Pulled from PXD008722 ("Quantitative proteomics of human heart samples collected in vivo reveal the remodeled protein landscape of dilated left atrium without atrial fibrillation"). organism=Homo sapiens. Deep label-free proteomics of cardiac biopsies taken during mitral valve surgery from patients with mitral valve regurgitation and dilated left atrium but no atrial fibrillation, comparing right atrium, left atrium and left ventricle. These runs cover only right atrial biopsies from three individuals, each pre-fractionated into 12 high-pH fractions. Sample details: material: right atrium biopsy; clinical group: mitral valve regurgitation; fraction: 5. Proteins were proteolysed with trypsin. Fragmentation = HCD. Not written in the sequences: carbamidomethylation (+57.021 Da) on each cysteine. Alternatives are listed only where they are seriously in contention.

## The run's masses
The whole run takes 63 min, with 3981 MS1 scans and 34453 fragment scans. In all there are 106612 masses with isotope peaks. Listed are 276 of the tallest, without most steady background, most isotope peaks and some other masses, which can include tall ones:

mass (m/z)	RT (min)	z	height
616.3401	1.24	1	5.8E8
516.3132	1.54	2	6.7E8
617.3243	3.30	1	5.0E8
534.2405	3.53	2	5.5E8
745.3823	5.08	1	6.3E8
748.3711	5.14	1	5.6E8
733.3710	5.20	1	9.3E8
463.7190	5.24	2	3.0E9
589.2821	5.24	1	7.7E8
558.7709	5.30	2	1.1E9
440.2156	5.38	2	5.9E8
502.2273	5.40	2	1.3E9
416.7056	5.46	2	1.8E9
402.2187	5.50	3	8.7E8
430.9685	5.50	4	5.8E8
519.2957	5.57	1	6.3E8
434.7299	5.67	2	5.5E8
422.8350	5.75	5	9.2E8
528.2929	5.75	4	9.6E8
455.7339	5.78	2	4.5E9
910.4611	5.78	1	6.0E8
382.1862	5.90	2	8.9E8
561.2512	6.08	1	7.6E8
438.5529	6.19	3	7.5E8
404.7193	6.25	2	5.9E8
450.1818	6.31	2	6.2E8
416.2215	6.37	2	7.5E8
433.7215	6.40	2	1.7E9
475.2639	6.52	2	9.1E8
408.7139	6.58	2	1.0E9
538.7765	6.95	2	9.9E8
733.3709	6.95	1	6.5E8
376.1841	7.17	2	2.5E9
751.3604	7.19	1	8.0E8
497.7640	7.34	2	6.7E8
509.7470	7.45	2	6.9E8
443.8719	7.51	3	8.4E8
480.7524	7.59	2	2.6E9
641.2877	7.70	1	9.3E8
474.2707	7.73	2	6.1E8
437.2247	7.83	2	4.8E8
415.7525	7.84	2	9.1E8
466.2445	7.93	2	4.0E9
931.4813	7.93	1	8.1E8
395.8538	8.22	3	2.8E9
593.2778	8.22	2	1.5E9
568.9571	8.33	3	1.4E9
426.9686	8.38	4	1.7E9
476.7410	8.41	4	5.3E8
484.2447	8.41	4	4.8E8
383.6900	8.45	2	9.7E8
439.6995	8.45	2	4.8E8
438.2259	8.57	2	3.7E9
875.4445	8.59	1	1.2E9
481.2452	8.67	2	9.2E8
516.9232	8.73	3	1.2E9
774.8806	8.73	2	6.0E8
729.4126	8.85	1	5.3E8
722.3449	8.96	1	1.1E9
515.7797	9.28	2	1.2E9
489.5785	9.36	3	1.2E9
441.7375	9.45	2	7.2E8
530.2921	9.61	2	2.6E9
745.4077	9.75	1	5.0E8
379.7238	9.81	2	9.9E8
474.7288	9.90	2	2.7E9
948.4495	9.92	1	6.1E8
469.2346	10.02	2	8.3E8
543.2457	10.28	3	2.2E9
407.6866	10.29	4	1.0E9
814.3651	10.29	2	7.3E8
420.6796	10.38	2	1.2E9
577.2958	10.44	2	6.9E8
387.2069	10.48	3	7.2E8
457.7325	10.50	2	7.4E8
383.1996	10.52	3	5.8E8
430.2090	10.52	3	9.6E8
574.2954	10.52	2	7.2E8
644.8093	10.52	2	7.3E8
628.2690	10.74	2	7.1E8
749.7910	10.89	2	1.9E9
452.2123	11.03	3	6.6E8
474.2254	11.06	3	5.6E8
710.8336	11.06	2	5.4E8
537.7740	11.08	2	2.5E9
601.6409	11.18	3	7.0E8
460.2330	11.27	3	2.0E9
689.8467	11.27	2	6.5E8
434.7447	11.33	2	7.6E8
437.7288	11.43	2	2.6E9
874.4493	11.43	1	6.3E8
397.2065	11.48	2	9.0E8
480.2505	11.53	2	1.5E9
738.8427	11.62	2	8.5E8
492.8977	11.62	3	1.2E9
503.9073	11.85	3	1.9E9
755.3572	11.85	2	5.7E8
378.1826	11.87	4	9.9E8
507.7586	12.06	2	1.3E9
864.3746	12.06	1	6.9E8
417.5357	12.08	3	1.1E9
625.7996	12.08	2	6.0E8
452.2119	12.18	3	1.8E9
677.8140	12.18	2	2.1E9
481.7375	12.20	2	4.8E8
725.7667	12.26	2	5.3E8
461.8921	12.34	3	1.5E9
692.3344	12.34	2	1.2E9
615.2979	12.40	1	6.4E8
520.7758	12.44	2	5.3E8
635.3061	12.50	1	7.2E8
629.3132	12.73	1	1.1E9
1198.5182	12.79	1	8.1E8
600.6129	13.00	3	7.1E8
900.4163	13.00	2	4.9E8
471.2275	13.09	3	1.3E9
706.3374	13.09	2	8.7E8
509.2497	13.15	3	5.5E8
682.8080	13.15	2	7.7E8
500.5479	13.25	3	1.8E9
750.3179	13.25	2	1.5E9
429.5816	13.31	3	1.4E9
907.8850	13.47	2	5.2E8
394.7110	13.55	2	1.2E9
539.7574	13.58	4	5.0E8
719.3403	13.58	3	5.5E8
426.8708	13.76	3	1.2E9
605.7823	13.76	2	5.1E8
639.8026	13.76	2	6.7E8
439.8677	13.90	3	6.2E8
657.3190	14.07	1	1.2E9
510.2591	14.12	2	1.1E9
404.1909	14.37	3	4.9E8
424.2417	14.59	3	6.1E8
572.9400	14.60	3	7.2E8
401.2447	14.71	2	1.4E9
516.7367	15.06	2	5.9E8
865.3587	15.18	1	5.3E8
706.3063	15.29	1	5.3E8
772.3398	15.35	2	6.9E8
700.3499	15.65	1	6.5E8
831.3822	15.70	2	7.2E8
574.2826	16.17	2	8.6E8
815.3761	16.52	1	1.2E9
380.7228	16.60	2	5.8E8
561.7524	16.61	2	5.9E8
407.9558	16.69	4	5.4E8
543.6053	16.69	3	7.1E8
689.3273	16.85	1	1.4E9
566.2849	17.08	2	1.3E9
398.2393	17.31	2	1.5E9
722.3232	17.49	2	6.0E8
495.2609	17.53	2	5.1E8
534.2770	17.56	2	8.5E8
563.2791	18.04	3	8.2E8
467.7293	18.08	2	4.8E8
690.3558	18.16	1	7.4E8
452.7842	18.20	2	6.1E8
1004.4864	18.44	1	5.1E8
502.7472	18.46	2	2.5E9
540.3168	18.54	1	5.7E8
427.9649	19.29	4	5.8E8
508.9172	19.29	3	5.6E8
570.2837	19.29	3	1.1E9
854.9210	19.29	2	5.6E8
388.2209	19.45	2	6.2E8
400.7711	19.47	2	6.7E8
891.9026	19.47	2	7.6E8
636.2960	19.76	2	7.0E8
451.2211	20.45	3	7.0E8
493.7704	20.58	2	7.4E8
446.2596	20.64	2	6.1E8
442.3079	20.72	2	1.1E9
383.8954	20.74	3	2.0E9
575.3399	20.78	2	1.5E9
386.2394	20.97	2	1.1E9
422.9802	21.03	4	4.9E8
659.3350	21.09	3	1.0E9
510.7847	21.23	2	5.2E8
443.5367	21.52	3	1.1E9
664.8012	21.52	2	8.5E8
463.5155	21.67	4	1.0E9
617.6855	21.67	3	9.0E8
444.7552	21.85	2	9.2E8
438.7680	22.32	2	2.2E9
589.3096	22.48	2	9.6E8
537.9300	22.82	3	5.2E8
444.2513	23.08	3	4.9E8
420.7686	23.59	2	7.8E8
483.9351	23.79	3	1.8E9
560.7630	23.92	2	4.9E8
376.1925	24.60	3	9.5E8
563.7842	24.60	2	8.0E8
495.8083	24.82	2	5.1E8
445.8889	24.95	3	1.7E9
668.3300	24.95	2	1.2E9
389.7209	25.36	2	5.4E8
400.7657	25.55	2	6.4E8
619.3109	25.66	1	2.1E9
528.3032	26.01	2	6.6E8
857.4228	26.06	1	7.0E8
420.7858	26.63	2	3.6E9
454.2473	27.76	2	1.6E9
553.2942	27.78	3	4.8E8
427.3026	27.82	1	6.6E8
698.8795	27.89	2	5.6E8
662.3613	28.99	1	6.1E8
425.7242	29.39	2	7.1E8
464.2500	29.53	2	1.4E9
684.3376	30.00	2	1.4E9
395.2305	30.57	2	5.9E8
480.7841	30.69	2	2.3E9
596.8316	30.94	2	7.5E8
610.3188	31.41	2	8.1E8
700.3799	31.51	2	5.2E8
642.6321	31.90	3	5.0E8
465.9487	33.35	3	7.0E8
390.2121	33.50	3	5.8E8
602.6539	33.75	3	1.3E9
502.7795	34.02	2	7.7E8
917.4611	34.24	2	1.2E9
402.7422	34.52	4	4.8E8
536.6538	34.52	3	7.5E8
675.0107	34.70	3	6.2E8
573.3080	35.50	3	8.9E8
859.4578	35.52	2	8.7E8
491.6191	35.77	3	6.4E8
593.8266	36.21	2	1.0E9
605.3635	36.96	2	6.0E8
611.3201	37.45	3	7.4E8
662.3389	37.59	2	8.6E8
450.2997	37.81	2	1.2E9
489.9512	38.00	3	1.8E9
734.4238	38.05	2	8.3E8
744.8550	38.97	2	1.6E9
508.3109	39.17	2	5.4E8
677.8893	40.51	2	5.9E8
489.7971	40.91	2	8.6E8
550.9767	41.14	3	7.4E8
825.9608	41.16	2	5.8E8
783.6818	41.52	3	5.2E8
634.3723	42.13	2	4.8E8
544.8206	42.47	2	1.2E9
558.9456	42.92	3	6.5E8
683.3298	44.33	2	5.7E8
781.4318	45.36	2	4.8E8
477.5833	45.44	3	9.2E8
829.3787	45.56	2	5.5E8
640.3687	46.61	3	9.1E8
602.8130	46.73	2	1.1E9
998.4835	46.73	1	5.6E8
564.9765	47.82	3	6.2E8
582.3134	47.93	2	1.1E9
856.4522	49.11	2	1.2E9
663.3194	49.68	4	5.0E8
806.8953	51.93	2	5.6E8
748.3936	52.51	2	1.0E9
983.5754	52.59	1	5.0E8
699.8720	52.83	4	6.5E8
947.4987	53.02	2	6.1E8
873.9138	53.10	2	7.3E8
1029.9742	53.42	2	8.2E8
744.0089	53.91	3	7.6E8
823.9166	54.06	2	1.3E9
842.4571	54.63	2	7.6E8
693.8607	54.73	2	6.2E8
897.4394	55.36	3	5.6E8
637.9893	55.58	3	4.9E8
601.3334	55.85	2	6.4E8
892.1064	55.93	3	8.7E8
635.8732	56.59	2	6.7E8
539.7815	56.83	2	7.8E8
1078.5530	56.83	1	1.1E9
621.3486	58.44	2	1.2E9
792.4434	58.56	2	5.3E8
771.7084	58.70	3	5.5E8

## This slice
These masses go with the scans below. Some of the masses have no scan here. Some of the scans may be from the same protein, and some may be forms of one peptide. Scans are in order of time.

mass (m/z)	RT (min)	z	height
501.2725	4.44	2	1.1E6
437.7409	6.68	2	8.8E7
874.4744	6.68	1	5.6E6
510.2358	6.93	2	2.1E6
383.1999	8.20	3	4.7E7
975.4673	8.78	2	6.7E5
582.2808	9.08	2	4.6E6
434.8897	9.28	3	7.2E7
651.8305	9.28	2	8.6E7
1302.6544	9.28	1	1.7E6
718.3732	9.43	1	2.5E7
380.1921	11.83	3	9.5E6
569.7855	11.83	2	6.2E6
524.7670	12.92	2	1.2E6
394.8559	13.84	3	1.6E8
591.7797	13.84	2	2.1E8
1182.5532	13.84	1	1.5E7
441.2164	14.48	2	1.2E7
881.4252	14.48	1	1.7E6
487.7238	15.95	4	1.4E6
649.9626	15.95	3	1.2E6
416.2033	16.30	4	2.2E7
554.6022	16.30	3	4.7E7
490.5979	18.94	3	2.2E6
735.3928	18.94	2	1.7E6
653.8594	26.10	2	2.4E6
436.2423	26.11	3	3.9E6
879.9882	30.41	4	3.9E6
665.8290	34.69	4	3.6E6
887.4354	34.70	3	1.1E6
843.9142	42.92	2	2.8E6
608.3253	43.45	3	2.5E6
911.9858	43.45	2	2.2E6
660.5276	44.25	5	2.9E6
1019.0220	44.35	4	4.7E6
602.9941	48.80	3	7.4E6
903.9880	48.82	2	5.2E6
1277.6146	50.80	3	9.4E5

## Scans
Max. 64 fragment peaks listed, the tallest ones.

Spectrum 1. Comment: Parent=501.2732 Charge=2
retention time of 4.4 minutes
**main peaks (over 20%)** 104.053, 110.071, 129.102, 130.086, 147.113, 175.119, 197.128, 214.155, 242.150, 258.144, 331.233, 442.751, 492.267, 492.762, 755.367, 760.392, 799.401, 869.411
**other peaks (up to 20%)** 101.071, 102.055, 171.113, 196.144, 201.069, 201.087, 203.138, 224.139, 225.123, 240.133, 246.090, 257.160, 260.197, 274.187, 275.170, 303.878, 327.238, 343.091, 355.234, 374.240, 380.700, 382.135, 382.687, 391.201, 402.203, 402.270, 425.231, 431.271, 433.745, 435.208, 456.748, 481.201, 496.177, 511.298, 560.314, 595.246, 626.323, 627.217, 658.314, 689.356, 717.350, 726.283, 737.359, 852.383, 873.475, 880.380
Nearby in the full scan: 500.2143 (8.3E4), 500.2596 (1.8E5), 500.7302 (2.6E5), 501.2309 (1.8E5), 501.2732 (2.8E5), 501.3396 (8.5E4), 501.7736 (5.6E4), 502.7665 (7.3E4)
Matches:
  QLAEEQKR	firm
From: Large ribosomal subunit protein mL64 (GADD45GIP1, Q8TAE8)
Assignments:
* 175.119 = y1
* 431.271 = y3
* 560.314 = y4
* 689.356 = y5
* 760.392 = y6
* 380.700 = y6++
* 873.475 = y7
* 242.150 = b2
* 224.139 = b2-H2O
* 225.123 = b2-NH3
* 101.071 = a1
* 214.155 = a2
* 492.267 = prec-H2O++
* 492.762 = prec-NH3++
* 102.055 = immonium E
Another precursor seems to contribute: MNEDHVQK [z=2] - y1 147.113, b2 246.090, y2 275.170, y3 374.240, y4 511.298, y5 626.323, b5 627.217, b6 726.283, y6 755.367, y7 869.411

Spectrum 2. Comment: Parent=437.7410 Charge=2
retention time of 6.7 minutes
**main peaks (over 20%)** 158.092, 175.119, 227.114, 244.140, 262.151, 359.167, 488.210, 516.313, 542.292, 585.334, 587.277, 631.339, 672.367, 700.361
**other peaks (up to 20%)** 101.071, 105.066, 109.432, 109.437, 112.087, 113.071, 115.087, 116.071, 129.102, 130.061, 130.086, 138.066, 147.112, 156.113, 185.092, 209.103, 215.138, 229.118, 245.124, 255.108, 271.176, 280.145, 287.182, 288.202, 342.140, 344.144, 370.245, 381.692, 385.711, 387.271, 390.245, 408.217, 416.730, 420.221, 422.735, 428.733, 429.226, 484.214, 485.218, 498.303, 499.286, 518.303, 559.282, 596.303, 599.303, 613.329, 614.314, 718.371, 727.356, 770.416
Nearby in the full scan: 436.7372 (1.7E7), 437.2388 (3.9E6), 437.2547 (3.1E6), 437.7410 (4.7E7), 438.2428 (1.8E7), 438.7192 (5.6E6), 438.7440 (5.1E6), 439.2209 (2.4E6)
Matches:
  RSN[+0.9840]EVLR	firm
From: Aspartyl/asparaginyl beta-hydroxylase (ASPH, Q12797)
Assignments:
* 175.119 = y1
* 288.202 = y2
* 387.271 = y3
* 516.313 = y4
* 631.339 = y5
* 718.371 = y6
* 244.140 = b2
* 359.167 = b3
* 488.210 = b4
* 587.277 = b5
* 700.361 = b6
* 158.092 = y1-NH3
* 271.176 = y2-NH3
* 370.245 = y3-NH3
* 498.303 = y4-H2O
* 499.286 = y4-NH3
* 613.329 = y5-H2O
* 614.314 = y5-NH3
* 227.114 = b2-NH3
* 342.140 = b3-NH3
* 559.282 = a5
* 672.367 = a6
* 428.733 = prec-H2O++
* 429.226 = prec-NH3++
* 229.118 = internal EV
* 344.144 = internal N[+0.9840]EV
* 112.087 = immonium R-NH3

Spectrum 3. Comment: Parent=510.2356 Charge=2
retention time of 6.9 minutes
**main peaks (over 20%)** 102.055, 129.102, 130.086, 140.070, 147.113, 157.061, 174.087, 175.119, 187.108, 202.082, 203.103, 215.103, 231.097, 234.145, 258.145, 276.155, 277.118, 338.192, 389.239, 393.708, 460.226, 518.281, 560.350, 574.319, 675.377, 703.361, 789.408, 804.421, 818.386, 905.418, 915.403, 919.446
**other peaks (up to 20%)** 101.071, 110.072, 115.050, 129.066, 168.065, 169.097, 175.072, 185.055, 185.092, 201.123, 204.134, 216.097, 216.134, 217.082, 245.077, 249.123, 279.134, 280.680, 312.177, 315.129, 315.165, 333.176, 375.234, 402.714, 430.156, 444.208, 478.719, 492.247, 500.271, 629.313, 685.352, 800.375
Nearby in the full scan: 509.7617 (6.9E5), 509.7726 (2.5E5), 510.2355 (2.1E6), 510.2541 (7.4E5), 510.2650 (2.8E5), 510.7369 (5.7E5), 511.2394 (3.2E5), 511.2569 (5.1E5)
Matches:
  NSN[+0.9840]GQELEK	firm
From: E3 ubiquitin-protein ligase HUWE1 (HUWE1, Q7Z6Z7)
Assignments:
* 147.113 = y1
* 276.155 = y2
* 389.239 = y3
* 518.281 = y4
* 703.361 = y6
* 818.386 = y7
* 905.418 = y8
* 202.082 = b2
* 129.102 = y1-H2O
* 130.086 = y1-NH3
* 258.145 = y2-H2O
* 500.271 = y4-H2O
* 629.313 = y5-NH3
* 685.352 = y6-H2O
* 800.375 = y7-H2O
* 444.208 = y8-H2O++
* 185.055 = b2-NH3
* 174.087 = a2
* 315.129 = internal GQE
* 430.156 = internal N[+0.9840]GQE
* 101.071 = immonium Q
* 102.055 = immonium E

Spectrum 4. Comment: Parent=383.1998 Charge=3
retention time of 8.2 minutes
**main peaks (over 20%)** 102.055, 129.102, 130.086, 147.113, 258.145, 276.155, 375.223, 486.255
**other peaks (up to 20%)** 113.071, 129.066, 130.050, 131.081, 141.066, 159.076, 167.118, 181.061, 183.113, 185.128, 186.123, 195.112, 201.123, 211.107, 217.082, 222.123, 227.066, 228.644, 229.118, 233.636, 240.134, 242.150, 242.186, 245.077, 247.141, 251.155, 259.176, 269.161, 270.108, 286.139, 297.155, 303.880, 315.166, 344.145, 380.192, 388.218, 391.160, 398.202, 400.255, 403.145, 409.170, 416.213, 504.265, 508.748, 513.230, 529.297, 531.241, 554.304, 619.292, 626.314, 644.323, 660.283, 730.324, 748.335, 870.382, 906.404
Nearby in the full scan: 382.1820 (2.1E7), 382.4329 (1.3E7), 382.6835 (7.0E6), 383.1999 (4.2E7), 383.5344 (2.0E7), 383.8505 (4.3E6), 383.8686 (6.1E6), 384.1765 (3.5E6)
Matches:
  LKGTEDEVEK	firm
From: Tropomyosin beta chain (TPM2, P07951)
Assignments:
* 147.113 = y1
* 276.155 = y2
* 375.223 = y3
* 504.265 = y4
* 619.292 = y5
* 748.335 = y6
* 906.404 = y8
* 242.186 = b2
* 400.255 = b4
* 529.297 = b5
* 644.323 = b6
* 129.102 = y1-H2O
* 130.086 = y1-NH3
* 258.145 = y2-H2O
* 486.255 = y4-H2O
* 730.324 = y6-H2O
* 508.748 = y9-H2O++
* 626.314 = b6-H2O
* 131.081 = internal GT-CO
* 141.066 = internal GT-H2O
* 159.076 = internal GT
* 186.123 = internal KG
* 201.123 = internal EV-CO
* 211.107 = internal EV-H2O
* 217.082 = internal ED-CO
* 227.066 = internal ED-H2O
* 229.118 = internal EV
* 245.077 = internal ED
* 344.145 = internal DEV
* 403.145 = internal GTED
* 416.213 = internal KGTE
* 102.055 = immonium E

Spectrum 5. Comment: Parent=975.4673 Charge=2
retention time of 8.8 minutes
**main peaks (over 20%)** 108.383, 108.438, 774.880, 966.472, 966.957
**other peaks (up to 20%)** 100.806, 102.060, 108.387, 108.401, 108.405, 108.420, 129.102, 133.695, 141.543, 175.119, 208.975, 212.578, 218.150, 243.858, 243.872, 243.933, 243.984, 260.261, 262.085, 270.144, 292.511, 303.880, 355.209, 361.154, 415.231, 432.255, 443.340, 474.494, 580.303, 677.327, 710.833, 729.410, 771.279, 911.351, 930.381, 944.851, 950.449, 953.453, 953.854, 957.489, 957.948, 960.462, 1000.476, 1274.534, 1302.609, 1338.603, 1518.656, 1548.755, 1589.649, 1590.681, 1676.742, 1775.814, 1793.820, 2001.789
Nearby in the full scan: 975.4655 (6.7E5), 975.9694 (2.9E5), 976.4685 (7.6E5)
Matches:
  RQQQAATSESSQSEASVR	good
From: E3 ubiquitin-protein ligase HUWE1 (HUWE1, Q7Z6Z7)
Assignments:
* 175.119 = y1
* 432.255 = y4
* 950.449 = y9
* 1338.603 = y13
* 1793.820 = y17
* 1000.476 = b9
* 1302.609 = b12
* 1518.656 = b14
* 1676.742 = b16
* 1775.814 = b17
* 415.231 = y4-NH3
* 966.957 = prec-NH3++

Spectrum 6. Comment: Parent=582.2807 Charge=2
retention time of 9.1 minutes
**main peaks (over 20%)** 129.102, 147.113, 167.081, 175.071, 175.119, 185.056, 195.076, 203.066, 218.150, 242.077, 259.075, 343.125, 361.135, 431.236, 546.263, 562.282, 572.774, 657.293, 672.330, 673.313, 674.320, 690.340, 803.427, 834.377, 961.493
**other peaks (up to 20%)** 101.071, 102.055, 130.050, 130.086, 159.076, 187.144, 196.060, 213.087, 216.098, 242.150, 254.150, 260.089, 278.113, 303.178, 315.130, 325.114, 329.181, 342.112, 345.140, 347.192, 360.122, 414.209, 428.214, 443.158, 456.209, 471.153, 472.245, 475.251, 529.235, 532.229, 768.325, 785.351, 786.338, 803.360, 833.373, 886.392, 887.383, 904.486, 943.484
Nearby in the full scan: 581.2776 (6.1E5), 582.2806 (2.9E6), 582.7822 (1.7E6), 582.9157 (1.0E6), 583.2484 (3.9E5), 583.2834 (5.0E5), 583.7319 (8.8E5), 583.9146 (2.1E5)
Matches:
  DSGTLQSQEAK	firm
From: WASH complex subunit 2A (WASHC2A, Q641Q2) (or a close relative)
Assignments:
* 147.113 = y1
* 218.150 = y2
* 347.192 = y3
* 475.251 = y4
* 562.282 = y5
* 690.340 = y6
* 803.427 = y7
* 961.493 = y9
* 203.066 = b2
* 260.089 = b3
* 361.135 = b4
* 129.102 = y1-H2O
* 130.086 = y1-NH3
* 329.181 = y3-H2O
* 672.330 = y6-H2O
* 673.313 = y6-NH3
* 943.484 = y9-H2O
* 472.245 = y9-H2O++
* 185.056 = b2-H2O
* 242.077 = b3-H2O
* 343.125 = b4-H2O
* 456.209 = b5-H2O
* 175.071 = a2
* 159.076 = internal GT
* 216.098 = internal QS
* 242.150 = internal LQ
* 345.140 = internal SQE
* 101.071 = immonium Q
* 102.055 = immonium E

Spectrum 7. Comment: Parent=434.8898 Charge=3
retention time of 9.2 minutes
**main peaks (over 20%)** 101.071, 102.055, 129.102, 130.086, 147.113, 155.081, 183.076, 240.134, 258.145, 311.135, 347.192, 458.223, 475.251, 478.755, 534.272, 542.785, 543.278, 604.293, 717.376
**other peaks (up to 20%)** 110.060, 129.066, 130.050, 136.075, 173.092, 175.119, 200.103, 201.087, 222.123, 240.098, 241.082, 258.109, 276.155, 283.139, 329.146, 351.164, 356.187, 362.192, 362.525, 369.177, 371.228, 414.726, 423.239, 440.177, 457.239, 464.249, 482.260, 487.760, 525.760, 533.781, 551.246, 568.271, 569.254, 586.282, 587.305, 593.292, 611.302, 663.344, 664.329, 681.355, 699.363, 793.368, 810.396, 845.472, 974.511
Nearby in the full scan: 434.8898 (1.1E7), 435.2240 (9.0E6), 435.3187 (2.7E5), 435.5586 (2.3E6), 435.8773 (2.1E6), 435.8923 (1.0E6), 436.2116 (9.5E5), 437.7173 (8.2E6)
Matches:
  EAQEKLEQAEK	firm
From: Tropomyosin beta chain (TPM2, P07951)
Assignments:
* 147.113 = y1
* 276.155 = y2
* 347.192 = y3
* 475.251 = y4
* 604.293 = y5
* 717.376 = y6
* 845.472 = y7
* 423.239 = y7++
* 974.511 = y8
* 487.760 = y8++
* 587.305 = y10++
* 201.087 = b2
* 329.146 = b3
* 586.282 = b5
* 699.363 = b6
* 129.102 = y1-H2O
* 130.086 = y1-NH3
* 258.145 = y2-H2O
* 457.239 = y4-H2O
* 458.223 = y4-NH3
* 414.726 = y7-NH3++
* 478.755 = y8-H2O++
* 542.785 = y9-H2O++
* 543.278 = y9-NH3++
* 183.076 = b2-H2O
* 311.135 = b3-H2O
* 440.177 = b4-H2O
* 568.271 = b5-H2O
* 569.254 = b5-NH3
* 681.355 = b6-H2O
* 810.396 = b7-H2O
* 102.055 = a1
* 173.092 = a2
* 200.103 = internal AQ
* 240.098 = internal QE-H2O
* 258.109 = internal QE
* 371.228 = internal EKL
* 101.071 = immonium Q

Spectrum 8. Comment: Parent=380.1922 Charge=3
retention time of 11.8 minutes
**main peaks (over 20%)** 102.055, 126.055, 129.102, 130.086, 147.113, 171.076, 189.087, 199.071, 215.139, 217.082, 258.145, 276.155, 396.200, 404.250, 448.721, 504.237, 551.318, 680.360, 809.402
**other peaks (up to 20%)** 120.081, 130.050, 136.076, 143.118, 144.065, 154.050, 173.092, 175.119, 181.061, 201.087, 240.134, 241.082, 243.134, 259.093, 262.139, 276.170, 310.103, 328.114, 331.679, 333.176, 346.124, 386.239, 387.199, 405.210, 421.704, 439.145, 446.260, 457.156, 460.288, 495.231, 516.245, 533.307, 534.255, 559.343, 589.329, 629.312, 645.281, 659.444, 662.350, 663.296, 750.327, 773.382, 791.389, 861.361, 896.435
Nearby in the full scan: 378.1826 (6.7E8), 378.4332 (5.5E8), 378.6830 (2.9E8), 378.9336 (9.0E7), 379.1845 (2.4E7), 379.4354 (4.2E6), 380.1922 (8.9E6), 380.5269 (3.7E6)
Matches:
  IESEEFKEK	firm
From: BolA-like protein 3 (BOLA3, Q53S33)
Assignments:
* 147.113 = y1
* 276.155 = y2
* 404.250 = y3
* 551.318 = y4
* 680.360 = y5
* 809.402 = y6
* 896.435 = y7
* 448.721 = y7++
* 243.134 = b2
* 129.102 = y1-H2O
* 130.086 = y1-NH3
* 258.145 = y2-H2O
* 386.239 = y3-H2O
* 533.307 = y4-H2O
* 662.350 = y5-H2O
* 331.679 = y5-H2O++
* 791.389 = y6-H2O
* 396.200 = y6-H2O++
* 504.237 = y8-H2O++
* 215.139 = a2
* 189.087 = internal ES-CO
* 199.071 = internal ES-H2O
* 217.082 = internal ES
* 241.082 = internal EE-H2O
* 259.093 = internal EE
* 276.170 = internal FK
* 328.114 = internal ESE-H2O
* 346.124 = internal ESE
* 387.199 = internal EFK-H2O
* 405.210 = internal EFK
* 534.255 = internal EEFK
* 102.055 = immonium E
* 120.081 = immonium F

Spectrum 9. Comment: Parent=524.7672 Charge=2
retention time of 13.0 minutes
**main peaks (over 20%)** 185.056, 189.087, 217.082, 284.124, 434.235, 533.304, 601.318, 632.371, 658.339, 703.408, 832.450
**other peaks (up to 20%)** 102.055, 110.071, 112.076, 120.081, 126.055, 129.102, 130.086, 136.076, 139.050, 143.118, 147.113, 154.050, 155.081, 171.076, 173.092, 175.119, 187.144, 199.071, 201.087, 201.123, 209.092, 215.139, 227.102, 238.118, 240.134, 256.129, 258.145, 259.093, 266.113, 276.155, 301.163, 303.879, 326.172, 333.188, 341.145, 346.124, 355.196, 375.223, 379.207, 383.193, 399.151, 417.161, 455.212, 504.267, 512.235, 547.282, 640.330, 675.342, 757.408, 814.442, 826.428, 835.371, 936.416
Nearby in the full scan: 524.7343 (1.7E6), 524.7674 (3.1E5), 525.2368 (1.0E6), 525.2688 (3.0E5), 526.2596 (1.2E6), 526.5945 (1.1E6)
Matches:
  SEEAVVTASR	firm
From: Alpha-protein kinase 3 (ALPK3, Q96L96)
Assignments:
* 175.119 = y1
* 333.188 = y3
* 434.235 = y4
* 533.304 = y5
* 632.371 = y6
* 703.408 = y7
* 832.450 = y8
* 217.082 = b2
* 346.124 = b3
* 417.161 = b4
* 814.442 = y8-H2O
* 199.071 = b2-H2O
* 399.151 = b4-H2O
* 189.087 = a2
* 102.055 = immonium E

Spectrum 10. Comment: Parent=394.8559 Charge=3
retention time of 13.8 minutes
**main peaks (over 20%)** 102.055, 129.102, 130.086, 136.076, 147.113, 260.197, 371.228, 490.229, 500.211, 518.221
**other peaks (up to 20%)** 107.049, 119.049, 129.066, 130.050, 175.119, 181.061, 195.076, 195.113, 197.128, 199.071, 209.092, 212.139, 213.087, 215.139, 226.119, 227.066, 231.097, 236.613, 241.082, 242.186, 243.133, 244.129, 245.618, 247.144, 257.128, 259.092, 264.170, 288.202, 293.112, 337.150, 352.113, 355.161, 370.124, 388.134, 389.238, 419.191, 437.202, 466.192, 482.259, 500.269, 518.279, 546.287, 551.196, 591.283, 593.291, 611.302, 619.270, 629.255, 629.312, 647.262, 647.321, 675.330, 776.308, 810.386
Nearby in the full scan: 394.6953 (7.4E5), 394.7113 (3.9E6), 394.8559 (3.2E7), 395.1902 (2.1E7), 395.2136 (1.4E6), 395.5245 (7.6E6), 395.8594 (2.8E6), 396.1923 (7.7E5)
Matches:
  EDKYEEEIK	firm
From: Tropomyosin beta chain (TPM2, P07951) (or a close relative)
Assignments:
* 147.113 = y1
* 260.197 = y2
* 389.238 = y3
* 518.279 = y4
* 647.321 = y5
* 810.386 = y6
* 129.102 = y1-H2O
* 130.086 = y1-NH3
* 242.186 = y2-H2O
* 371.228 = y3-H2O
* 500.269 = y4-H2O
* 629.312 = y5-H2O
* 227.066 = b2-H2O
* 355.161 = b3-H2O
* 518.221 = b4-H2O
* 647.262 = b5-H2O
* 776.308 = b6-H2O
* 102.055 = a1
* 215.139 = internal EI-CO
* 231.097 = internal EE-CO
* 241.082 = internal EE-H2O
* 243.133 = internal EI
* 244.129 = internal DK
* 259.092 = internal EE
* 293.112 = internal YE
* 370.124 = internal EEE-H2O
* 388.134 = internal EEE
* 551.196 = internal YEEE
* 136.076 = immonium Y

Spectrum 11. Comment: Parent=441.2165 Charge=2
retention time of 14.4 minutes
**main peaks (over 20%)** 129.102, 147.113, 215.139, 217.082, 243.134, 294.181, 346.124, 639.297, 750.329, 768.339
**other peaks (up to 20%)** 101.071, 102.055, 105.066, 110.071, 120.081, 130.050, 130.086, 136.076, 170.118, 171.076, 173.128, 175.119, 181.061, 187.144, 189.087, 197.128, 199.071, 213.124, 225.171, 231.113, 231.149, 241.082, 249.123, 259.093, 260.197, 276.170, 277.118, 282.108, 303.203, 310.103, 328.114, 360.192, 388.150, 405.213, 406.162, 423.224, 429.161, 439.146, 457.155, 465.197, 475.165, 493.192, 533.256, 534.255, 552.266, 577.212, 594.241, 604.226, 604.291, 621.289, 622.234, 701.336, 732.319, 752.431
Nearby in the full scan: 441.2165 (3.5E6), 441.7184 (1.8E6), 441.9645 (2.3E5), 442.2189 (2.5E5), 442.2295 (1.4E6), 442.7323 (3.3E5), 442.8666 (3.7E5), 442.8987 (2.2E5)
Relative to scan 8, the neutral mass is about 257.14 Da lighter. The peaks in common include that scan's b2 and y1. Shifted by that mass: scan 8's y4 to 294.181 (y2 here), y5 to 423.224 (y3 here), y6 to 552.266 (y4 here), y7 to 639.297 (y5 here).
Matches:
  IESEEFK	firm
From: BolA-like protein 3 (BOLA3, Q53S33)
Assignments:
* 147.113 = y1
* 294.181 = y2
* 423.224 = y3
* 552.266 = y4
* 639.297 = y5
* 768.339 = y6
* 243.134 = b2
* 129.102 = y1-H2O
* 130.086 = y1-NH3
* 276.170 = y2-H2O
* 405.213 = y3-H2O
* 534.255 = y4-H2O
* 621.289 = y5-H2O
* 750.329 = y6-H2O
* 215.139 = a2
* 189.087 = internal ES-CO
* 199.071 = internal ES-H2O
* 217.082 = internal ES
* 241.082 = internal EE-H2O
* 249.123 = internal EF-CO
* 259.093 = internal EE
* 277.118 = internal EF
* 328.114 = internal ESE-H2O
* 346.124 = internal ESE
* 388.150 = internal EEF-H2O
* 406.162 = internal EEF
* 475.165 = internal ESEE
* 493.192 = internal SEEF
* 102.055 = immonium E
* 120.081 = immonium F

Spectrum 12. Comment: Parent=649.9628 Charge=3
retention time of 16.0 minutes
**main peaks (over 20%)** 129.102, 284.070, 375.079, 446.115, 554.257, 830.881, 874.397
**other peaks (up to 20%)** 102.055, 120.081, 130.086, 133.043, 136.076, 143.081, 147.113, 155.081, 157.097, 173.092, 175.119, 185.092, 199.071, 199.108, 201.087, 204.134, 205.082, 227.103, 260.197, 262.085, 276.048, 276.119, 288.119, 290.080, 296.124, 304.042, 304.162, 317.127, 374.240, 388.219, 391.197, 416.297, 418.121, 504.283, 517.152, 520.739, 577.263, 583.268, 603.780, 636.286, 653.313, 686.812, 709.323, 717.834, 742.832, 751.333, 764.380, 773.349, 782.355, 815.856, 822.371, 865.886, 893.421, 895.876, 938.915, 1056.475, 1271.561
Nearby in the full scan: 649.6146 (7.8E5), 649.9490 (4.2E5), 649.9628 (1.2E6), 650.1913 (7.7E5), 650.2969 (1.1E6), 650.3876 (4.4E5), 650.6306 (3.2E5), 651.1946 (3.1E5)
Matches:
  AESPEEVACRKEEEER	firm
From: E3 ubiquitin-protein ligase HUWE1 (HUWE1, Q7Z6Z7)
Assignments:
* 175.119 = y1
* 304.162 = y2
* 603.780 = y9++
* 653.313 = y10++
* 717.834 = y11++
* 782.355 = y12++
* 830.881 = y13++
* 554.257 = y13+++
* 874.397 = y14++
* 583.268 = y14+++
* 938.915 = y15++
* 201.087 = b2
* 288.119 = b3
* 709.323 = y11-NH3++
* 773.349 = y12-H2O++
* 822.371 = y13-NH3++
* 865.886 = y14-NH3++
* 173.092 = a2
* 102.055 = immonium E
* 133.043 = immonium C(cam)
Another precursor seems to contribute: GVCEETSGAYEKTDTDGK [z=3] - y1 147.113, b2 157.097, y2 204.134, b3 317.127, y6 636.286, y7 764.380, y8 893.421

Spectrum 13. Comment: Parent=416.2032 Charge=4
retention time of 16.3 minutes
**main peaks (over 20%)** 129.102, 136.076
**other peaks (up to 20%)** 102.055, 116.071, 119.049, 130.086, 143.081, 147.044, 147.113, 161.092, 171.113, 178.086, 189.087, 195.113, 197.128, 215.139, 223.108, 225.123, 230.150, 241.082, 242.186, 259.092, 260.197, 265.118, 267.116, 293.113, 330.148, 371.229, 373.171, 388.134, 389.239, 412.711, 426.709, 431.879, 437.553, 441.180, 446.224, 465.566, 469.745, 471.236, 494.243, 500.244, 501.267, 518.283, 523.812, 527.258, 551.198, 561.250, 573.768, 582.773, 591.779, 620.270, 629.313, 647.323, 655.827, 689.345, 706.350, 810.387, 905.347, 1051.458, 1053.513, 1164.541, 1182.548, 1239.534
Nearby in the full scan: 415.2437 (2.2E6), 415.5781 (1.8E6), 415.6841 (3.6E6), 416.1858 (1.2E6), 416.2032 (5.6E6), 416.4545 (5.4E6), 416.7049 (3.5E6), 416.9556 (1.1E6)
Relative to scan 10, this peptide measures about 479.24 Da heavier. Shared peaks include scan 10's y1, y2, y3, y4, y5 and y6.
Matches:
  YSTKEDKYEEEIK	firm
From: Tropomyosin beta chain (TPM2, P07951)
Assignments:
* 147.113 = y1
* 260.197 = y2
* 389.239 = y3
* 518.283 = y4
* 647.323 = y5
* 810.387 = y6
* 469.745 = y7++
* 1053.513 = y8
* 527.258 = y8++
* 1182.548 = y9
* 591.779 = y9++
* 655.827 = y10++
* 437.553 = y10+++
* 706.350 = y11++
* 471.236 = y11+++
* 500.244 = y12+++
* 426.709 = b7++
* 129.102 = y1-H2O
* 130.086 = y1-NH3
* 242.186 = y2-H2O
* 371.229 = y3-H2O
* 629.313 = y5-H2O
* 1164.541 = y9-H2O
* 582.773 = y9-H2O++
* 223.108 = a2
* 161.092 = internal ST-CO
* 189.087 = internal ST
* 230.150 = internal TK
* 241.082 = internal EE-H2O
* 259.092 = internal EE
* 265.118 = internal YE-CO
* 293.113 = internal YE
* 373.171 = internal KED
* 388.134 = internal EEE
* 446.224 = internal STKE
* 501.267 = internal KEDK
* 551.198 = internal YEEE
* 102.055 = immonium E
* 136.076 = immonium Y

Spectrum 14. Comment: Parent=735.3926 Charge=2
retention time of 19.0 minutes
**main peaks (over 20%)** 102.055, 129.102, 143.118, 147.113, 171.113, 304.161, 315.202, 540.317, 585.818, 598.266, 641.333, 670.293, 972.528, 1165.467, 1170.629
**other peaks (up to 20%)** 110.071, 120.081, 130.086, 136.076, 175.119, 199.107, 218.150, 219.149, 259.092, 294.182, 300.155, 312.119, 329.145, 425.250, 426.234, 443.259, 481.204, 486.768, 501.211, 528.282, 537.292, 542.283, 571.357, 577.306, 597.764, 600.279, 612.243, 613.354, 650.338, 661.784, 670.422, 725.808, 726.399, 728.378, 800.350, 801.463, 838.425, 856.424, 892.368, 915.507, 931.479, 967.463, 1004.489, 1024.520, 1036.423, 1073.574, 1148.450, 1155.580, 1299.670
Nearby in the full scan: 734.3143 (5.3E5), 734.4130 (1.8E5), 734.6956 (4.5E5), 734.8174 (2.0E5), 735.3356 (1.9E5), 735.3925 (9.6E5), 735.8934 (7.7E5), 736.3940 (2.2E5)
Matches:
  GIEPTGNMVKQPAK	firm
From: Filamin-B (FLNB, O75369)
Assignments:
* 147.113 = y1
* 218.150 = y2
* 315.202 = y3
* 443.259 = y4
* 571.357 = y5
* 670.422 = y6
* 801.463 = y7
* 915.507 = y8
* 972.528 = y9
* 486.768 = y9++
* 1073.574 = y10
* 537.292 = y10++
* 1170.629 = y11
* 585.818 = y11++
* 1299.670 = y12
* 650.338 = y12++
* 171.113 = b2
* 300.155 = b3
* 1155.580 = b11
* 129.102 = y1-H2O
* 130.086 = y1-NH3
* 425.250 = y4-H2O
* 426.234 = y4-NH3
* 528.282 = y10-H2O++
* 577.306 = y11-NH3++
* 641.333 = y12-H2O++
* 143.118 = a2
* 199.107 = internal PT
* 501.211 = internal PTGNM
* 600.279 = internal PTGNMV
* 102.055 = immonium E

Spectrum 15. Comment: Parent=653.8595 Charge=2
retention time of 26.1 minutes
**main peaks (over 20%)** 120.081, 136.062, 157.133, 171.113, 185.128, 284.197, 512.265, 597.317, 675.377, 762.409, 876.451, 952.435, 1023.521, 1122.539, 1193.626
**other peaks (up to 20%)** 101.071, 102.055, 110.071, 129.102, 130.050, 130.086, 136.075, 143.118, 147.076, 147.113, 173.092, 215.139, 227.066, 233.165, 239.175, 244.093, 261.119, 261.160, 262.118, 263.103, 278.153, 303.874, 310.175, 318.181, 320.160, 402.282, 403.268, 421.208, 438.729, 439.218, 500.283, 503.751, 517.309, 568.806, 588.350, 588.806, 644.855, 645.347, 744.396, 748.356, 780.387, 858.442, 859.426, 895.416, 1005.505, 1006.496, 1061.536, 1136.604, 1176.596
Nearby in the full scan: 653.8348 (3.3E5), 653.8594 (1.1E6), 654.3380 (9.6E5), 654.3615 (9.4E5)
Matches:
  IGLFNSSADRVK	firm
From: Glycogen [starch] synthase, muscle (GYS1, P13807)
Assignments:
* 147.113 = y1
* 402.282 = y3
* 517.309 = y4
* 588.350 = y5
* 675.377 = y6
* 762.409 = y7
* 876.451 = y8
* 438.729 = y8++
* 1023.521 = y9
* 512.265 = y9++
* 1136.604 = y10
* 568.806 = y10++
* 1193.626 = y11
* 597.317 = y11++
* 171.113 = b2
* 284.197 = b3
* 1061.536 = b10
* 129.102 = y1-H2O
* 130.086 = y1-NH3
* 500.283 = y4-NH3
* 744.396 = y7-H2O
* 858.442 = y8-H2O
* 859.426 = y8-NH3
* 1005.505 = y9-H2O
* 1006.496 = y9-NH3
* 503.751 = y9-NH3++
* 1176.596 = y11-NH3
* 588.806 = y11-NH3++
* 143.118 = a2
* 644.855 = prec-H2O++
* 645.347 = prec-NH3++
* 233.165 = internal LF-CO
* 261.160 = internal LF
* 262.118 = internal FN
* 318.181 = internal GLF
* 120.081 = immonium F
Another precursor seems to contribute: AIVAGDQNVEYK [z=2] - b2 185.128, y2 310.175, y3 439.218, y6 780.387, y7 895.416, y8 952.435, y10 1122.539

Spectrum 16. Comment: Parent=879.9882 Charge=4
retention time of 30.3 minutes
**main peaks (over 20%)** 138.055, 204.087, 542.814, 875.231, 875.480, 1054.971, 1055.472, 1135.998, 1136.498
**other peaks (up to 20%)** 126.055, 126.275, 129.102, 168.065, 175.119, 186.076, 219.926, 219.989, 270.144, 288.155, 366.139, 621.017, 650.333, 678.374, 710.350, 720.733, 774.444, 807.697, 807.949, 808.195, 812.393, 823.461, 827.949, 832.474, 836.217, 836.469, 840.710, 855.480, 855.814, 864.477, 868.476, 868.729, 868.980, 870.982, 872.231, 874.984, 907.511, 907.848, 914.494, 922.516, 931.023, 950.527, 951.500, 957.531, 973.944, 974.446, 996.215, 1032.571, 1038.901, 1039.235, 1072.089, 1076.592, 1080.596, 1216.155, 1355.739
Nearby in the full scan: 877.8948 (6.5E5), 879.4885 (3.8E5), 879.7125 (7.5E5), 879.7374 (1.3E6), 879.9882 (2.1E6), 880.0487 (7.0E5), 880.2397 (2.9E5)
Matches:
  SSILQHERPPPLPTTPTPVPREPGRKPLSSSR with an M+2 precursor	good
From: Isoform 10 of Sorbin and SH3 domain-containing protein 2 (SORBS2, O94875-10) (or a close relative)
Assignments:
* 175.119 = y1
* 774.444 = y7
* 542.814 = y10++
* 931.023 = y17++
* 621.017 = y17+++
* 1080.596 = y20++
* 720.733 = y20+++
* 855.480 = y24+++
* 907.511 = y25+++
* 950.527 = y26+++
* 996.215 = y27+++
* 1038.901 = y28+++
* 1076.592 = y29+++
* 807.697 = y29++++
* 288.155 = b3
* 951.500 = b8
* 1355.739 = b12
* 678.374 = b12++
* 827.949 = b15++
* 1216.155 = b22++
* 914.494 = b25+++
* 823.461 = y15-NH3++
* 922.516 = y17-NH3++
* 1072.089 = y20-NH3++
* 270.144 = b3-H2O
* 874.984 = prec-H2O++++
* 875.231 = prec-NH3++++
* 807.949 = y29++++ 13C
* 808.195 = y29++++ 13C2
* 855.814 = y24+++ 13C
* 875.480 = prec-NH3++++ 13C
* 907.848 = y25+++ 13C
* 1039.235 = y28+++ 13C

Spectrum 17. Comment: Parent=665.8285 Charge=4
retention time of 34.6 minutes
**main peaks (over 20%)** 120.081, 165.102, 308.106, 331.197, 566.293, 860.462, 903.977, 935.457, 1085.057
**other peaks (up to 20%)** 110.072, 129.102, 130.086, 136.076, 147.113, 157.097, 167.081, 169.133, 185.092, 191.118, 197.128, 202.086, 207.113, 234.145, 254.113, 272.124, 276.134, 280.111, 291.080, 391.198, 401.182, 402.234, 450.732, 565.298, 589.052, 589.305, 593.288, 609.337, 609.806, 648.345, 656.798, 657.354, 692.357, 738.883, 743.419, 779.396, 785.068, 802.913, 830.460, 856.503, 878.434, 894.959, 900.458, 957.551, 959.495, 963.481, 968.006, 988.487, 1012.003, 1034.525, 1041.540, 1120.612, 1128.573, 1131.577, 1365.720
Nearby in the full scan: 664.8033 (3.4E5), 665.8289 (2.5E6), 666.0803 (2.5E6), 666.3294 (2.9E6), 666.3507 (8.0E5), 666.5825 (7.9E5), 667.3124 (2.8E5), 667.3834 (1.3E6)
Matches:
  FCPSSFQSPTRPPLASPTHYAPSK	firm
From: 5'-AMP-activated protein kinase subunit gamma-2 (PRKAG2, Q9UGJ0)
Assignments:
* 147.113 = y1
* 234.145 = y2
* 331.197 = y3
* 402.234 = y4
* 565.298 = y5
* 900.458 = y8
* 450.732 = y8++
* 1365.720 = y13
* 860.462 = y16++
* 903.977 = y17++
* 968.006 = y18++
* 1041.540 = y19++
* 1085.057 = y20++
* 1128.573 = y21++
* 785.068 = y22+++
* 589.052 = y22++++
* 308.106 = b2
* 129.102 = y1-H2O
* 130.086 = y1-NH3
* 157.097 = y3-H2O++
* 959.495 = y18-NH3++
* 280.111 = a2
* 167.081 = internal PS-H2O
* 185.092 = internal PS
* 254.113 = internal PSS-H2O
* 272.124 = internal PSS
* 276.134 = internal FQ
* 110.072 = immonium H
* 120.081 = immonium F
* 136.076 = immonium Y
* 589.305 = y22++++ 13C

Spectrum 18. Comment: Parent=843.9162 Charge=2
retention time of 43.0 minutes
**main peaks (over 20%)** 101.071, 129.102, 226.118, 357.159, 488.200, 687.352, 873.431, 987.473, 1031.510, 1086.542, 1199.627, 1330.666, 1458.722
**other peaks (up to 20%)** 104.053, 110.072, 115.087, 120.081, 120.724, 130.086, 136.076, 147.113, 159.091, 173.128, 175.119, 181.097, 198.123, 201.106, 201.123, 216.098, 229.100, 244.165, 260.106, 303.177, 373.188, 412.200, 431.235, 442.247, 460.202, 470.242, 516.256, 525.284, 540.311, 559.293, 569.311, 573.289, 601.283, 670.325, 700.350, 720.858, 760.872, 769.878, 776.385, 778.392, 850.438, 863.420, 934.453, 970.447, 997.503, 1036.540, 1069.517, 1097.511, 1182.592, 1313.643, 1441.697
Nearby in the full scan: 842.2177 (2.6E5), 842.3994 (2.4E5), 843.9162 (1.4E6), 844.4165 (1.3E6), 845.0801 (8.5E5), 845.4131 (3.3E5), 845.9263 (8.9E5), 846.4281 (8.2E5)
Matches:
  MPQMIVNWQQQQR	firm
From: Large ribosomal subunit protein mL64 (GADD45GIP1, Q8TAE8)
Assignments:
* 175.119 = y1
* 303.177 = y2
* 431.235 = y3
* 559.293 = y4
* 687.352 = y5
* 873.431 = y6
* 987.473 = y7
* 1086.542 = y8
* 1199.627 = y9
* 1330.666 = y10
* 1458.722 = y11
* 778.392 = y12++
* 229.100 = b2
* 357.159 = b3
* 488.200 = b4
* 601.283 = b5
* 700.350 = b6
* 670.325 = y5-NH3
* 970.447 = y7-NH3
* 1069.517 = y8-NH3
* 1182.592 = y9-NH3
* 1313.643 = y10-NH3
* 1441.697 = y11-NH3
* 769.878 = y12-NH3++
* 201.106 = a2
* 460.202 = a4
* 573.289 = a5
* 198.123 = internal PQ-CO
* 226.118 = internal PQ
* 260.106 = internal QM
* 373.188 = internal QMI
* 470.242 = internal PQMI
* 569.311 = internal PQMIV
* 101.071 = immonium Q
* 104.053 = immonium M
* 159.091 = immonium W
Another precursor seems to contribute: LASGEHIAAFCLTEPASGSDAASIR [z=3] - y8 776.385, b9 850.438, y9 863.420, y10 934.453, b10 997.503, y11 1031.510

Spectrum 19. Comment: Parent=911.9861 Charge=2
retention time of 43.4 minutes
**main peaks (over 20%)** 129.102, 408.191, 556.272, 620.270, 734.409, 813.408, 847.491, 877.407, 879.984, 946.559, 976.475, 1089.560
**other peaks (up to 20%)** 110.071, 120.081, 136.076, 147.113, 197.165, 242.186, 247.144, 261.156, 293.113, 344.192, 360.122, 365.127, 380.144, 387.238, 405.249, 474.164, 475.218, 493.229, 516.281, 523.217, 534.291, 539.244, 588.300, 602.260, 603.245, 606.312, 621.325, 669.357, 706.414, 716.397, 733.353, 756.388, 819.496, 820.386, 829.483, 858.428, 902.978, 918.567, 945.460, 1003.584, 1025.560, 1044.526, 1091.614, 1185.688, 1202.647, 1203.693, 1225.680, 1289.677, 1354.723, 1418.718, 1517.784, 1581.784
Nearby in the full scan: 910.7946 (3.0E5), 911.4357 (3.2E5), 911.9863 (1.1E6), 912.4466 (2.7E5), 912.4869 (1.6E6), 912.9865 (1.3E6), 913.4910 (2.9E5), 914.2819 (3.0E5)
Matches:
  KLYESLLVGSLPDM[+15.9949]NK	firm
From: Glycogen [starch] synthase, muscle (GYS1, P13807)
Assignments:
* 147.113 = y1
* 261.156 = y2
* 408.191 = y3
* 523.217 = y4
* 620.270 = y5
* 733.353 = y6
* 820.386 = y7
* 877.407 = y8
* 976.475 = y9
* 1089.560 = y10
* 1202.647 = y11
* 1289.677 = y12
* 1418.718 = y13
* 1581.784 = y14
* 242.186 = b2
* 405.249 = b3
* 534.291 = b4
* 621.325 = b5
* 734.409 = b6
* 847.491 = b7
* 946.559 = b8
* 1003.584 = b9
* 1203.693 = b11
* 129.102 = y1-H2O
* 344.192 = y3-CH4SO
* 556.272 = y5-CH4SO
* 602.260 = y5-H2O
* 603.245 = y5-NH3
* 669.357 = y6-CH4SO
* 756.388 = y7-CH4SO
* 813.408 = y8-CH4SO
* 1025.560 = y10-CH4SO
* 1225.680 = y12-CH4SO
* 1354.723 = y13-CH4SO
* 1517.784 = y14-CH4SO
* 387.238 = b3-H2O
* 516.281 = b4-H2O
* 716.397 = b6-H2O
* 829.483 = b7-H2O
* 1185.688 = b11-H2O
* 706.414 = a6
* 819.496 = a7
* 918.567 = a8
* 879.984 = prec-CH4SO++
* 902.978 = prec-H2O++
* 293.113 = internal YE
* 360.122 = internal PDM[+15.9949]
* 380.144 = internal YES
* 474.164 = internal PDM[+15.9949]N
* 493.229 = internal LYES
* 136.076 = immonium Y

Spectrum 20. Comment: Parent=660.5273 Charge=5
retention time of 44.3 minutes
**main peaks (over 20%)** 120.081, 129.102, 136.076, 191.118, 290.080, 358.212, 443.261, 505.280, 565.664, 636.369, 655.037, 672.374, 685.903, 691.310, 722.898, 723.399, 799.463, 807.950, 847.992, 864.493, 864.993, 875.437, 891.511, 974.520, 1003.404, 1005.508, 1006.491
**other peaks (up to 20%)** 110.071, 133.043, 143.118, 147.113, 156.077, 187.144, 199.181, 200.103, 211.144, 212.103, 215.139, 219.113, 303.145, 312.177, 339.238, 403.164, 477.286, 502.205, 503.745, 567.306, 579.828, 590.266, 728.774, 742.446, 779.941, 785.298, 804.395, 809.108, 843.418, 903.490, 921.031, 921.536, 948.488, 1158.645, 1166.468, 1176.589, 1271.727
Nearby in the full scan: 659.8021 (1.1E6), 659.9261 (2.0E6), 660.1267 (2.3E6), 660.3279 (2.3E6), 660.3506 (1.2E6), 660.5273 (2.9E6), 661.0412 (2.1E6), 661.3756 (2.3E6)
Matches:
  FASSHQCNAYCELLGLTPLKGPEAAHPQAK with an M+3 precursor	good
From: Alpha-protein kinase 3 (ALPK3, Q96L96)
Assignments:
* 147.113 = y1
* 443.261 = y4
* 948.488 = y9
* 1005.508 = y10
* 567.306 = y11++
* 672.374 = y13++
* 722.898 = y14++
* 807.950 = y16++
* 864.493 = y17++
* 921.031 = y18++
* 219.113 = b2
* 1003.404 = b9
* 502.205 = b9++
* 1166.468 = b10
* 129.102 = y1-H2O
* 191.118 = a2
* 339.238 = internal PLK
* 403.164 = internal CEL
* 110.071 = immonium H
* 120.081 = immonium F
* 133.043 = immonium C(cam)
* 136.076 = immonium Y
* 723.399 = y14++ 13C
* 864.993 = y17++ 13C
* 921.536 = y18++ 13C

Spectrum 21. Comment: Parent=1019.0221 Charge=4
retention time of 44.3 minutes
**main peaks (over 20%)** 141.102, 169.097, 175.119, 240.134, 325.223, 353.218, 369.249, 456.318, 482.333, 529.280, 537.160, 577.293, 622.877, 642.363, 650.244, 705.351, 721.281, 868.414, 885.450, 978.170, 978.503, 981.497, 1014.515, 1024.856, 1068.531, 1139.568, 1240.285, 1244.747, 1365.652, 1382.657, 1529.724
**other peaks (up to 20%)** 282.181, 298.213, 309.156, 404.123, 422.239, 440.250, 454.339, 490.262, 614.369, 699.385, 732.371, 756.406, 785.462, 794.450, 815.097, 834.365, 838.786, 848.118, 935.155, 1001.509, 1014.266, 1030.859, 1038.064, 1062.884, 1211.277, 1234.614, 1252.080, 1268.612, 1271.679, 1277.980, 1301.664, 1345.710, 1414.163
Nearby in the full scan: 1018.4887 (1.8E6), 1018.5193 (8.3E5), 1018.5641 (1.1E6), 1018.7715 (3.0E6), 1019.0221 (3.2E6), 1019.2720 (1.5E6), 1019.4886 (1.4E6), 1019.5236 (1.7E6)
Matches:
  APALSPTRPPKKPLDYVQDHSSGVFNEASLYQSSIDR with an M+2 precursor	firm
From: Isoform 10 of Sorbin and SH3 domain-containing protein 2 (SORBS2, O94875-10) (or a close relative)
Assignments:
* 175.119 = y1
* 490.262 = y4
* 577.293 = y5
* 705.351 = y6
* 868.414 = y7
* 981.497 = y8
* 1068.531 = y9
* 1139.568 = y10
* 1268.612 = y11
* 1382.657 = y12
* 1529.724 = y13
* 1414.163 = y25++
* 1211.277 = y32+++
* 1240.285 = y33+++
* 1277.980 = y34+++
* 1301.664 = y35+++
* 169.097 = b2
* 240.134 = b3
* 353.218 = b4
* 440.250 = b5
* 794.450 = b8
* 1244.747 = b12
* 622.877 = b12++
* 785.462 = b15++
* 1038.064 = b19++
* 815.097 = b23+++
* 1271.679 = b24++
* 848.118 = b24+++
* 935.155 = b26+++
* 978.170 = b27+++
* 1030.859 = b29+++
* 422.239 = b5-H2O
* 614.369 = b12-NH3++
* 141.102 = a2
* 325.223 = a4
* 1014.266 = prec-NH3++++
* 282.181 = internal PAL
* 978.503 = b27+++ 13C
* 1014.515 = prec-NH3++++ 13C

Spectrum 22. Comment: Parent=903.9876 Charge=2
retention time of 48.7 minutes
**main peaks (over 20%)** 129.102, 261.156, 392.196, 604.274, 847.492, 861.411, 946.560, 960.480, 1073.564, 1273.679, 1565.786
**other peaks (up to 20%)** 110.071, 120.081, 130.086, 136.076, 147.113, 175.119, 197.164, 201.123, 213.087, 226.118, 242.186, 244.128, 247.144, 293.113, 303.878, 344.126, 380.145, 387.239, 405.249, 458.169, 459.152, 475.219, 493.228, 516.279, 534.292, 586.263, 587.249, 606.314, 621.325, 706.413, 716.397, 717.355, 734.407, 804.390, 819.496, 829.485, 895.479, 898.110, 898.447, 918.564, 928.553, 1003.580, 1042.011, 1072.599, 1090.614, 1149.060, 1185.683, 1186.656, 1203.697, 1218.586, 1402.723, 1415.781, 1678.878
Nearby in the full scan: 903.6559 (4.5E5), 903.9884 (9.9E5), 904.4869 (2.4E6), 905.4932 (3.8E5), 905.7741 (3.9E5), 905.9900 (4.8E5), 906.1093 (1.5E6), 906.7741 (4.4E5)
Against scan 19, the neutral mass is about 16.00 Da lighter. Recurring here: that scan's b5, b6, b7, b8, b9, b11, y1 and y2. Shifted by that mass: scan 19's y3 to 392.196, y5 to 604.274, y6 to 717.355, y7 to 804.390, y8 to 861.411.
Matches:
  KLYESLLVGSLPDMNK	firm
From: Glycogen [starch] synthase, muscle (GYS1, P13807)
Assignments:
* 147.113 = y1
* 261.156 = y2
* 392.196 = y3
* 604.274 = y5
* 717.355 = y6
* 804.390 = y7
* 861.411 = y8
* 960.480 = y9
* 1073.564 = y10
* 1186.656 = y11
* 1273.679 = y12
* 1402.723 = y13
* 1565.786 = y14
* 1678.878 = y15
* 242.186 = b2
* 405.249 = b3
* 534.292 = b4
* 621.325 = b5
* 734.407 = b6
* 847.492 = b7
* 946.560 = b8
* 1003.580 = b9
* 1090.614 = b10
* 1203.697 = b11
* 1415.781 = b13
* 129.102 = y1-H2O
* 130.086 = y1-NH3
* 244.128 = y2-NH3
* 586.263 = y5-H2O
* 587.249 = y5-NH3
* 387.239 = b3-H2O
* 516.279 = b4-H2O
* 716.397 = b6-H2O
* 829.485 = b7-H2O
* 928.553 = b8-H2O
* 1072.599 = b10-H2O
* 1185.683 = b11-H2O
* 706.413 = a6
* 819.496 = a7
* 918.564 = a8
* 895.479 = prec-NH3++
* 201.123 = internal SL
* 213.087 = internal PD
* 293.113 = internal YE
* 344.126 = internal PDM
* 380.145 = internal YES
* 458.169 = internal PDMN
* 493.228 = internal LYES
* 136.076 = immonium Y

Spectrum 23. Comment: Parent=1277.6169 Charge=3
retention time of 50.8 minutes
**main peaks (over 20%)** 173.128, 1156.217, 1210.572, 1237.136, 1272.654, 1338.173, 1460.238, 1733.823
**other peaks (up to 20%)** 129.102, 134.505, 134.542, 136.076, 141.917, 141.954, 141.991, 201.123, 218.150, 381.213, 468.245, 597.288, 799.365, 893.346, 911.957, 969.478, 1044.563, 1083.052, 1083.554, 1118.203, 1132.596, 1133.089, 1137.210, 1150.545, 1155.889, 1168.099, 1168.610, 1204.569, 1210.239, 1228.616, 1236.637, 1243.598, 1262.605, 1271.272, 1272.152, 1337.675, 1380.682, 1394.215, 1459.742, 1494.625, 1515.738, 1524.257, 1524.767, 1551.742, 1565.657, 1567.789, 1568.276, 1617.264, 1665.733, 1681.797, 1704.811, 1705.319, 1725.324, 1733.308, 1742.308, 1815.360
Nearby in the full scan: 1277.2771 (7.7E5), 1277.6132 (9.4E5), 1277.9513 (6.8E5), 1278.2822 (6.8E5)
Matches:
  TVYGGGCSEMLMAHAVTQLANRTPGKEAVAMESYAK with an M+2 precursor	firm
From: T-complex protein 1 subunit beta (CCT2, P78371)
Assignments:
* 218.150 = y2
* 381.213 = y3
* 468.245 = y4
* 597.288 = y5
* 799.365 = y7
* 969.478 = y9
* 1380.682 = y13
* 911.957 = y17++
* 1083.052 = y20++
* 1132.596 = y21++
* 1168.099 = y22++
* 1236.637 = y23++
* 1272.152 = y24++
* 1337.675 = y25++
* 1394.215 = y26++
* 1459.742 = y27++
* 1524.257 = y28++
* 1567.789 = y29++
* 1704.811 = y32++
* 1733.308 = y33++
* 1155.889 = y33+++
* 1210.239 = y34+++
* 201.123 = b2
* 1494.625 = b14
* 1565.657 = b15
* 1515.738 = b29++
* 129.102 = y1-H2O
* 893.346 = b9-H2O
* 173.128 = a2
* 1271.272 = prec-NH3+++
* 136.076 = immonium Y
* 1083.554 = y20++ 13C
* 1133.089 = y21++ 13C
* 1156.217 = y33+++ 13C
* 1168.610 = y22++ 13C
* 1210.572 = y34+++ 13C
* 1237.136 = y23++ 13C
* 1272.654 = y24++ 13C
* 1338.173 = y25++ 13C
* 1460.238 = y27++ 13C
* 1524.767 = y28++ 13C
* 1705.319 = y32++ 13C
* 1733.823 = y33++ 13C

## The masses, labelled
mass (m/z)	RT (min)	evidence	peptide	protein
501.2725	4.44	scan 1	QLAEEQKR	GADD45GIP1
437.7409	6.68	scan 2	RSN[+0.9840]EVLR	ASPH
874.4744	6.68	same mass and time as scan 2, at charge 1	RSN[+0.9840]EVLR	ASPH
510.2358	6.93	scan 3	NSN[+0.9840]GQELEK	HUWE1
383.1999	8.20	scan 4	LKGTEDEVEK	TPM2
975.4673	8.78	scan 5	RQQQAATSESSQSEASVR	HUWE1
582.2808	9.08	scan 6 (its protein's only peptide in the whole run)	DSGTLQSQEAK	WASHC2A (or a close relative) (rests on one peptide)
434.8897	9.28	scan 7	EAQEKLEQAEK	TPM2
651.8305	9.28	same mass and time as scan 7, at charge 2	EAQEKLEQAEK	TPM2
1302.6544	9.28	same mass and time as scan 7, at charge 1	EAQEKLEQAEK	TPM2
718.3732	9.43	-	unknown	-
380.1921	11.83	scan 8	IESEEFKEK	BOLA3
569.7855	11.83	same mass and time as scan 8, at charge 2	IESEEFKEK	BOLA3
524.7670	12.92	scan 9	SEEAVVTASR	ALPK3
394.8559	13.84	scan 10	EDKYEEEIK	TPM2 (or a close relative)
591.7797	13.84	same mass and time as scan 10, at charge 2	EDKYEEEIK	TPM2 (or a close relative)
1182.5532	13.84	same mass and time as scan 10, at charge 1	EDKYEEEIK	TPM2 (or a close relative)
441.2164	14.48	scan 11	IESEEFK	BOLA3
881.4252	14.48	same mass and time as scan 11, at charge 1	IESEEFK	BOLA3
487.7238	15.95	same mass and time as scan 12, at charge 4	AESPEEVACRKEEEER	HUWE1
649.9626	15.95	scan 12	AESPEEVACRKEEEER	HUWE1
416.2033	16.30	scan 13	YSTKEDKYEEEIK	TPM2
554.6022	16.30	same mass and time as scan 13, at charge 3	YSTKEDKYEEEIK	TPM2
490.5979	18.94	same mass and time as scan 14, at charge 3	GIEPTGNMVKQPAK	FLNB
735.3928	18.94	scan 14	GIEPTGNMVKQPAK	FLNB
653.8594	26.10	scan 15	IGLFNSSADRVK	GYS1
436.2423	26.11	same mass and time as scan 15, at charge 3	IGLFNSSADRVK	GYS1
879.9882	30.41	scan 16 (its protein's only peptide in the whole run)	SSILQHERPPPLPTTPTPVPREPGRKPLSSSR with an M+2 precursor	SORBS2 (or a close relative) (rests on one peptide)
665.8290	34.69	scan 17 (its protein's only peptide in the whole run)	FCPSSFQSPTRPPLASPTHYAPSK	PRKAG2 (rests on one peptide)
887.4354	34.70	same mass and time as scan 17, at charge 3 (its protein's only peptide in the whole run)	FCPSSFQSPTRPPLASPTHYAPSK	PRKAG2 (rests on one peptide)
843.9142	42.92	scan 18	MPQMIVNWQQQQR	GADD45GIP1
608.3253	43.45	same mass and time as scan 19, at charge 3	KLYESLLVGSLPDM[+15.9949]NK	GYS1
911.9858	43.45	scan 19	KLYESLLVGSLPDM[+15.9949]NK	GYS1
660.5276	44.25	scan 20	FASSHQCNAYCELLGLTPLKGPEAAHPQAK with an M+3 precursor	ALPK3
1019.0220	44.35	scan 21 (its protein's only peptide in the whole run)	APALSPTRPPKKPLDYVQDHSSGVFNEASLYQSSIDR with an M+2 precursor	SORBS2 (or a close relative) (rests on one peptide)
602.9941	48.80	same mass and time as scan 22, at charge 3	KLYESLLVGSLPDMNK	GYS1
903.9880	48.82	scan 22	KLYESLLVGSLPDMNK	GYS1
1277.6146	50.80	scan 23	TVYGGGCSEMLMAHAVTQLANRTPGKEAVAMESYAK with an M+2 precursor	CCT2

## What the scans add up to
- Scans 1 and 18: 2 peptides of Large ribosomal subunit protein mL64 (GADD45GIP1, Q8TAE8). These scans cover residues 107-114 and 128-140 of its 222 residues.
- Scans 3, 5 and 12: 3 peptides of E3 ubiquitin-protein ligase HUWE1 (HUWE1, Q7Z6Z7). These scans cover residues 1393-1408, 1694-1702 and 3787-3804 of its 4374 residues.
- Scans 4, 7, 10 and 13: 4 peptides of Tropomyosin beta chain (TPM2, P07951). These scans cover residues 50-59, 66-76 and 214-226 of its 284 residues. 1 of the peptides could also come from a close relative.
- Scans 8 and 11: 2 peptides of BolA-like protein 3 (BOLA3, Q53S33). These scans cover residues 67-75 of its 107 residues.
- Scans 9 and 20: 2 peptides of Alpha-protein kinase 3 (ALPK3, Q96L96). These scans cover residues 775-784 and 1607-1636 of its 1705 residues.
- Scans 15, 19 and 22: 2 peptides of Glycogen [starch] synthase, muscle (GYS1, P13807). These scans cover residues 403-418 and 463-474 of its 737 residues.
- Scans 16 and 21: 2 peptides of Isoform 10 of Sorbin and SH3 domain-containing protein 2 (SORBS2, O94875-10). These scans cover residues 399-430 and 453-489 of its 824 residues. Each could also come from a close relative.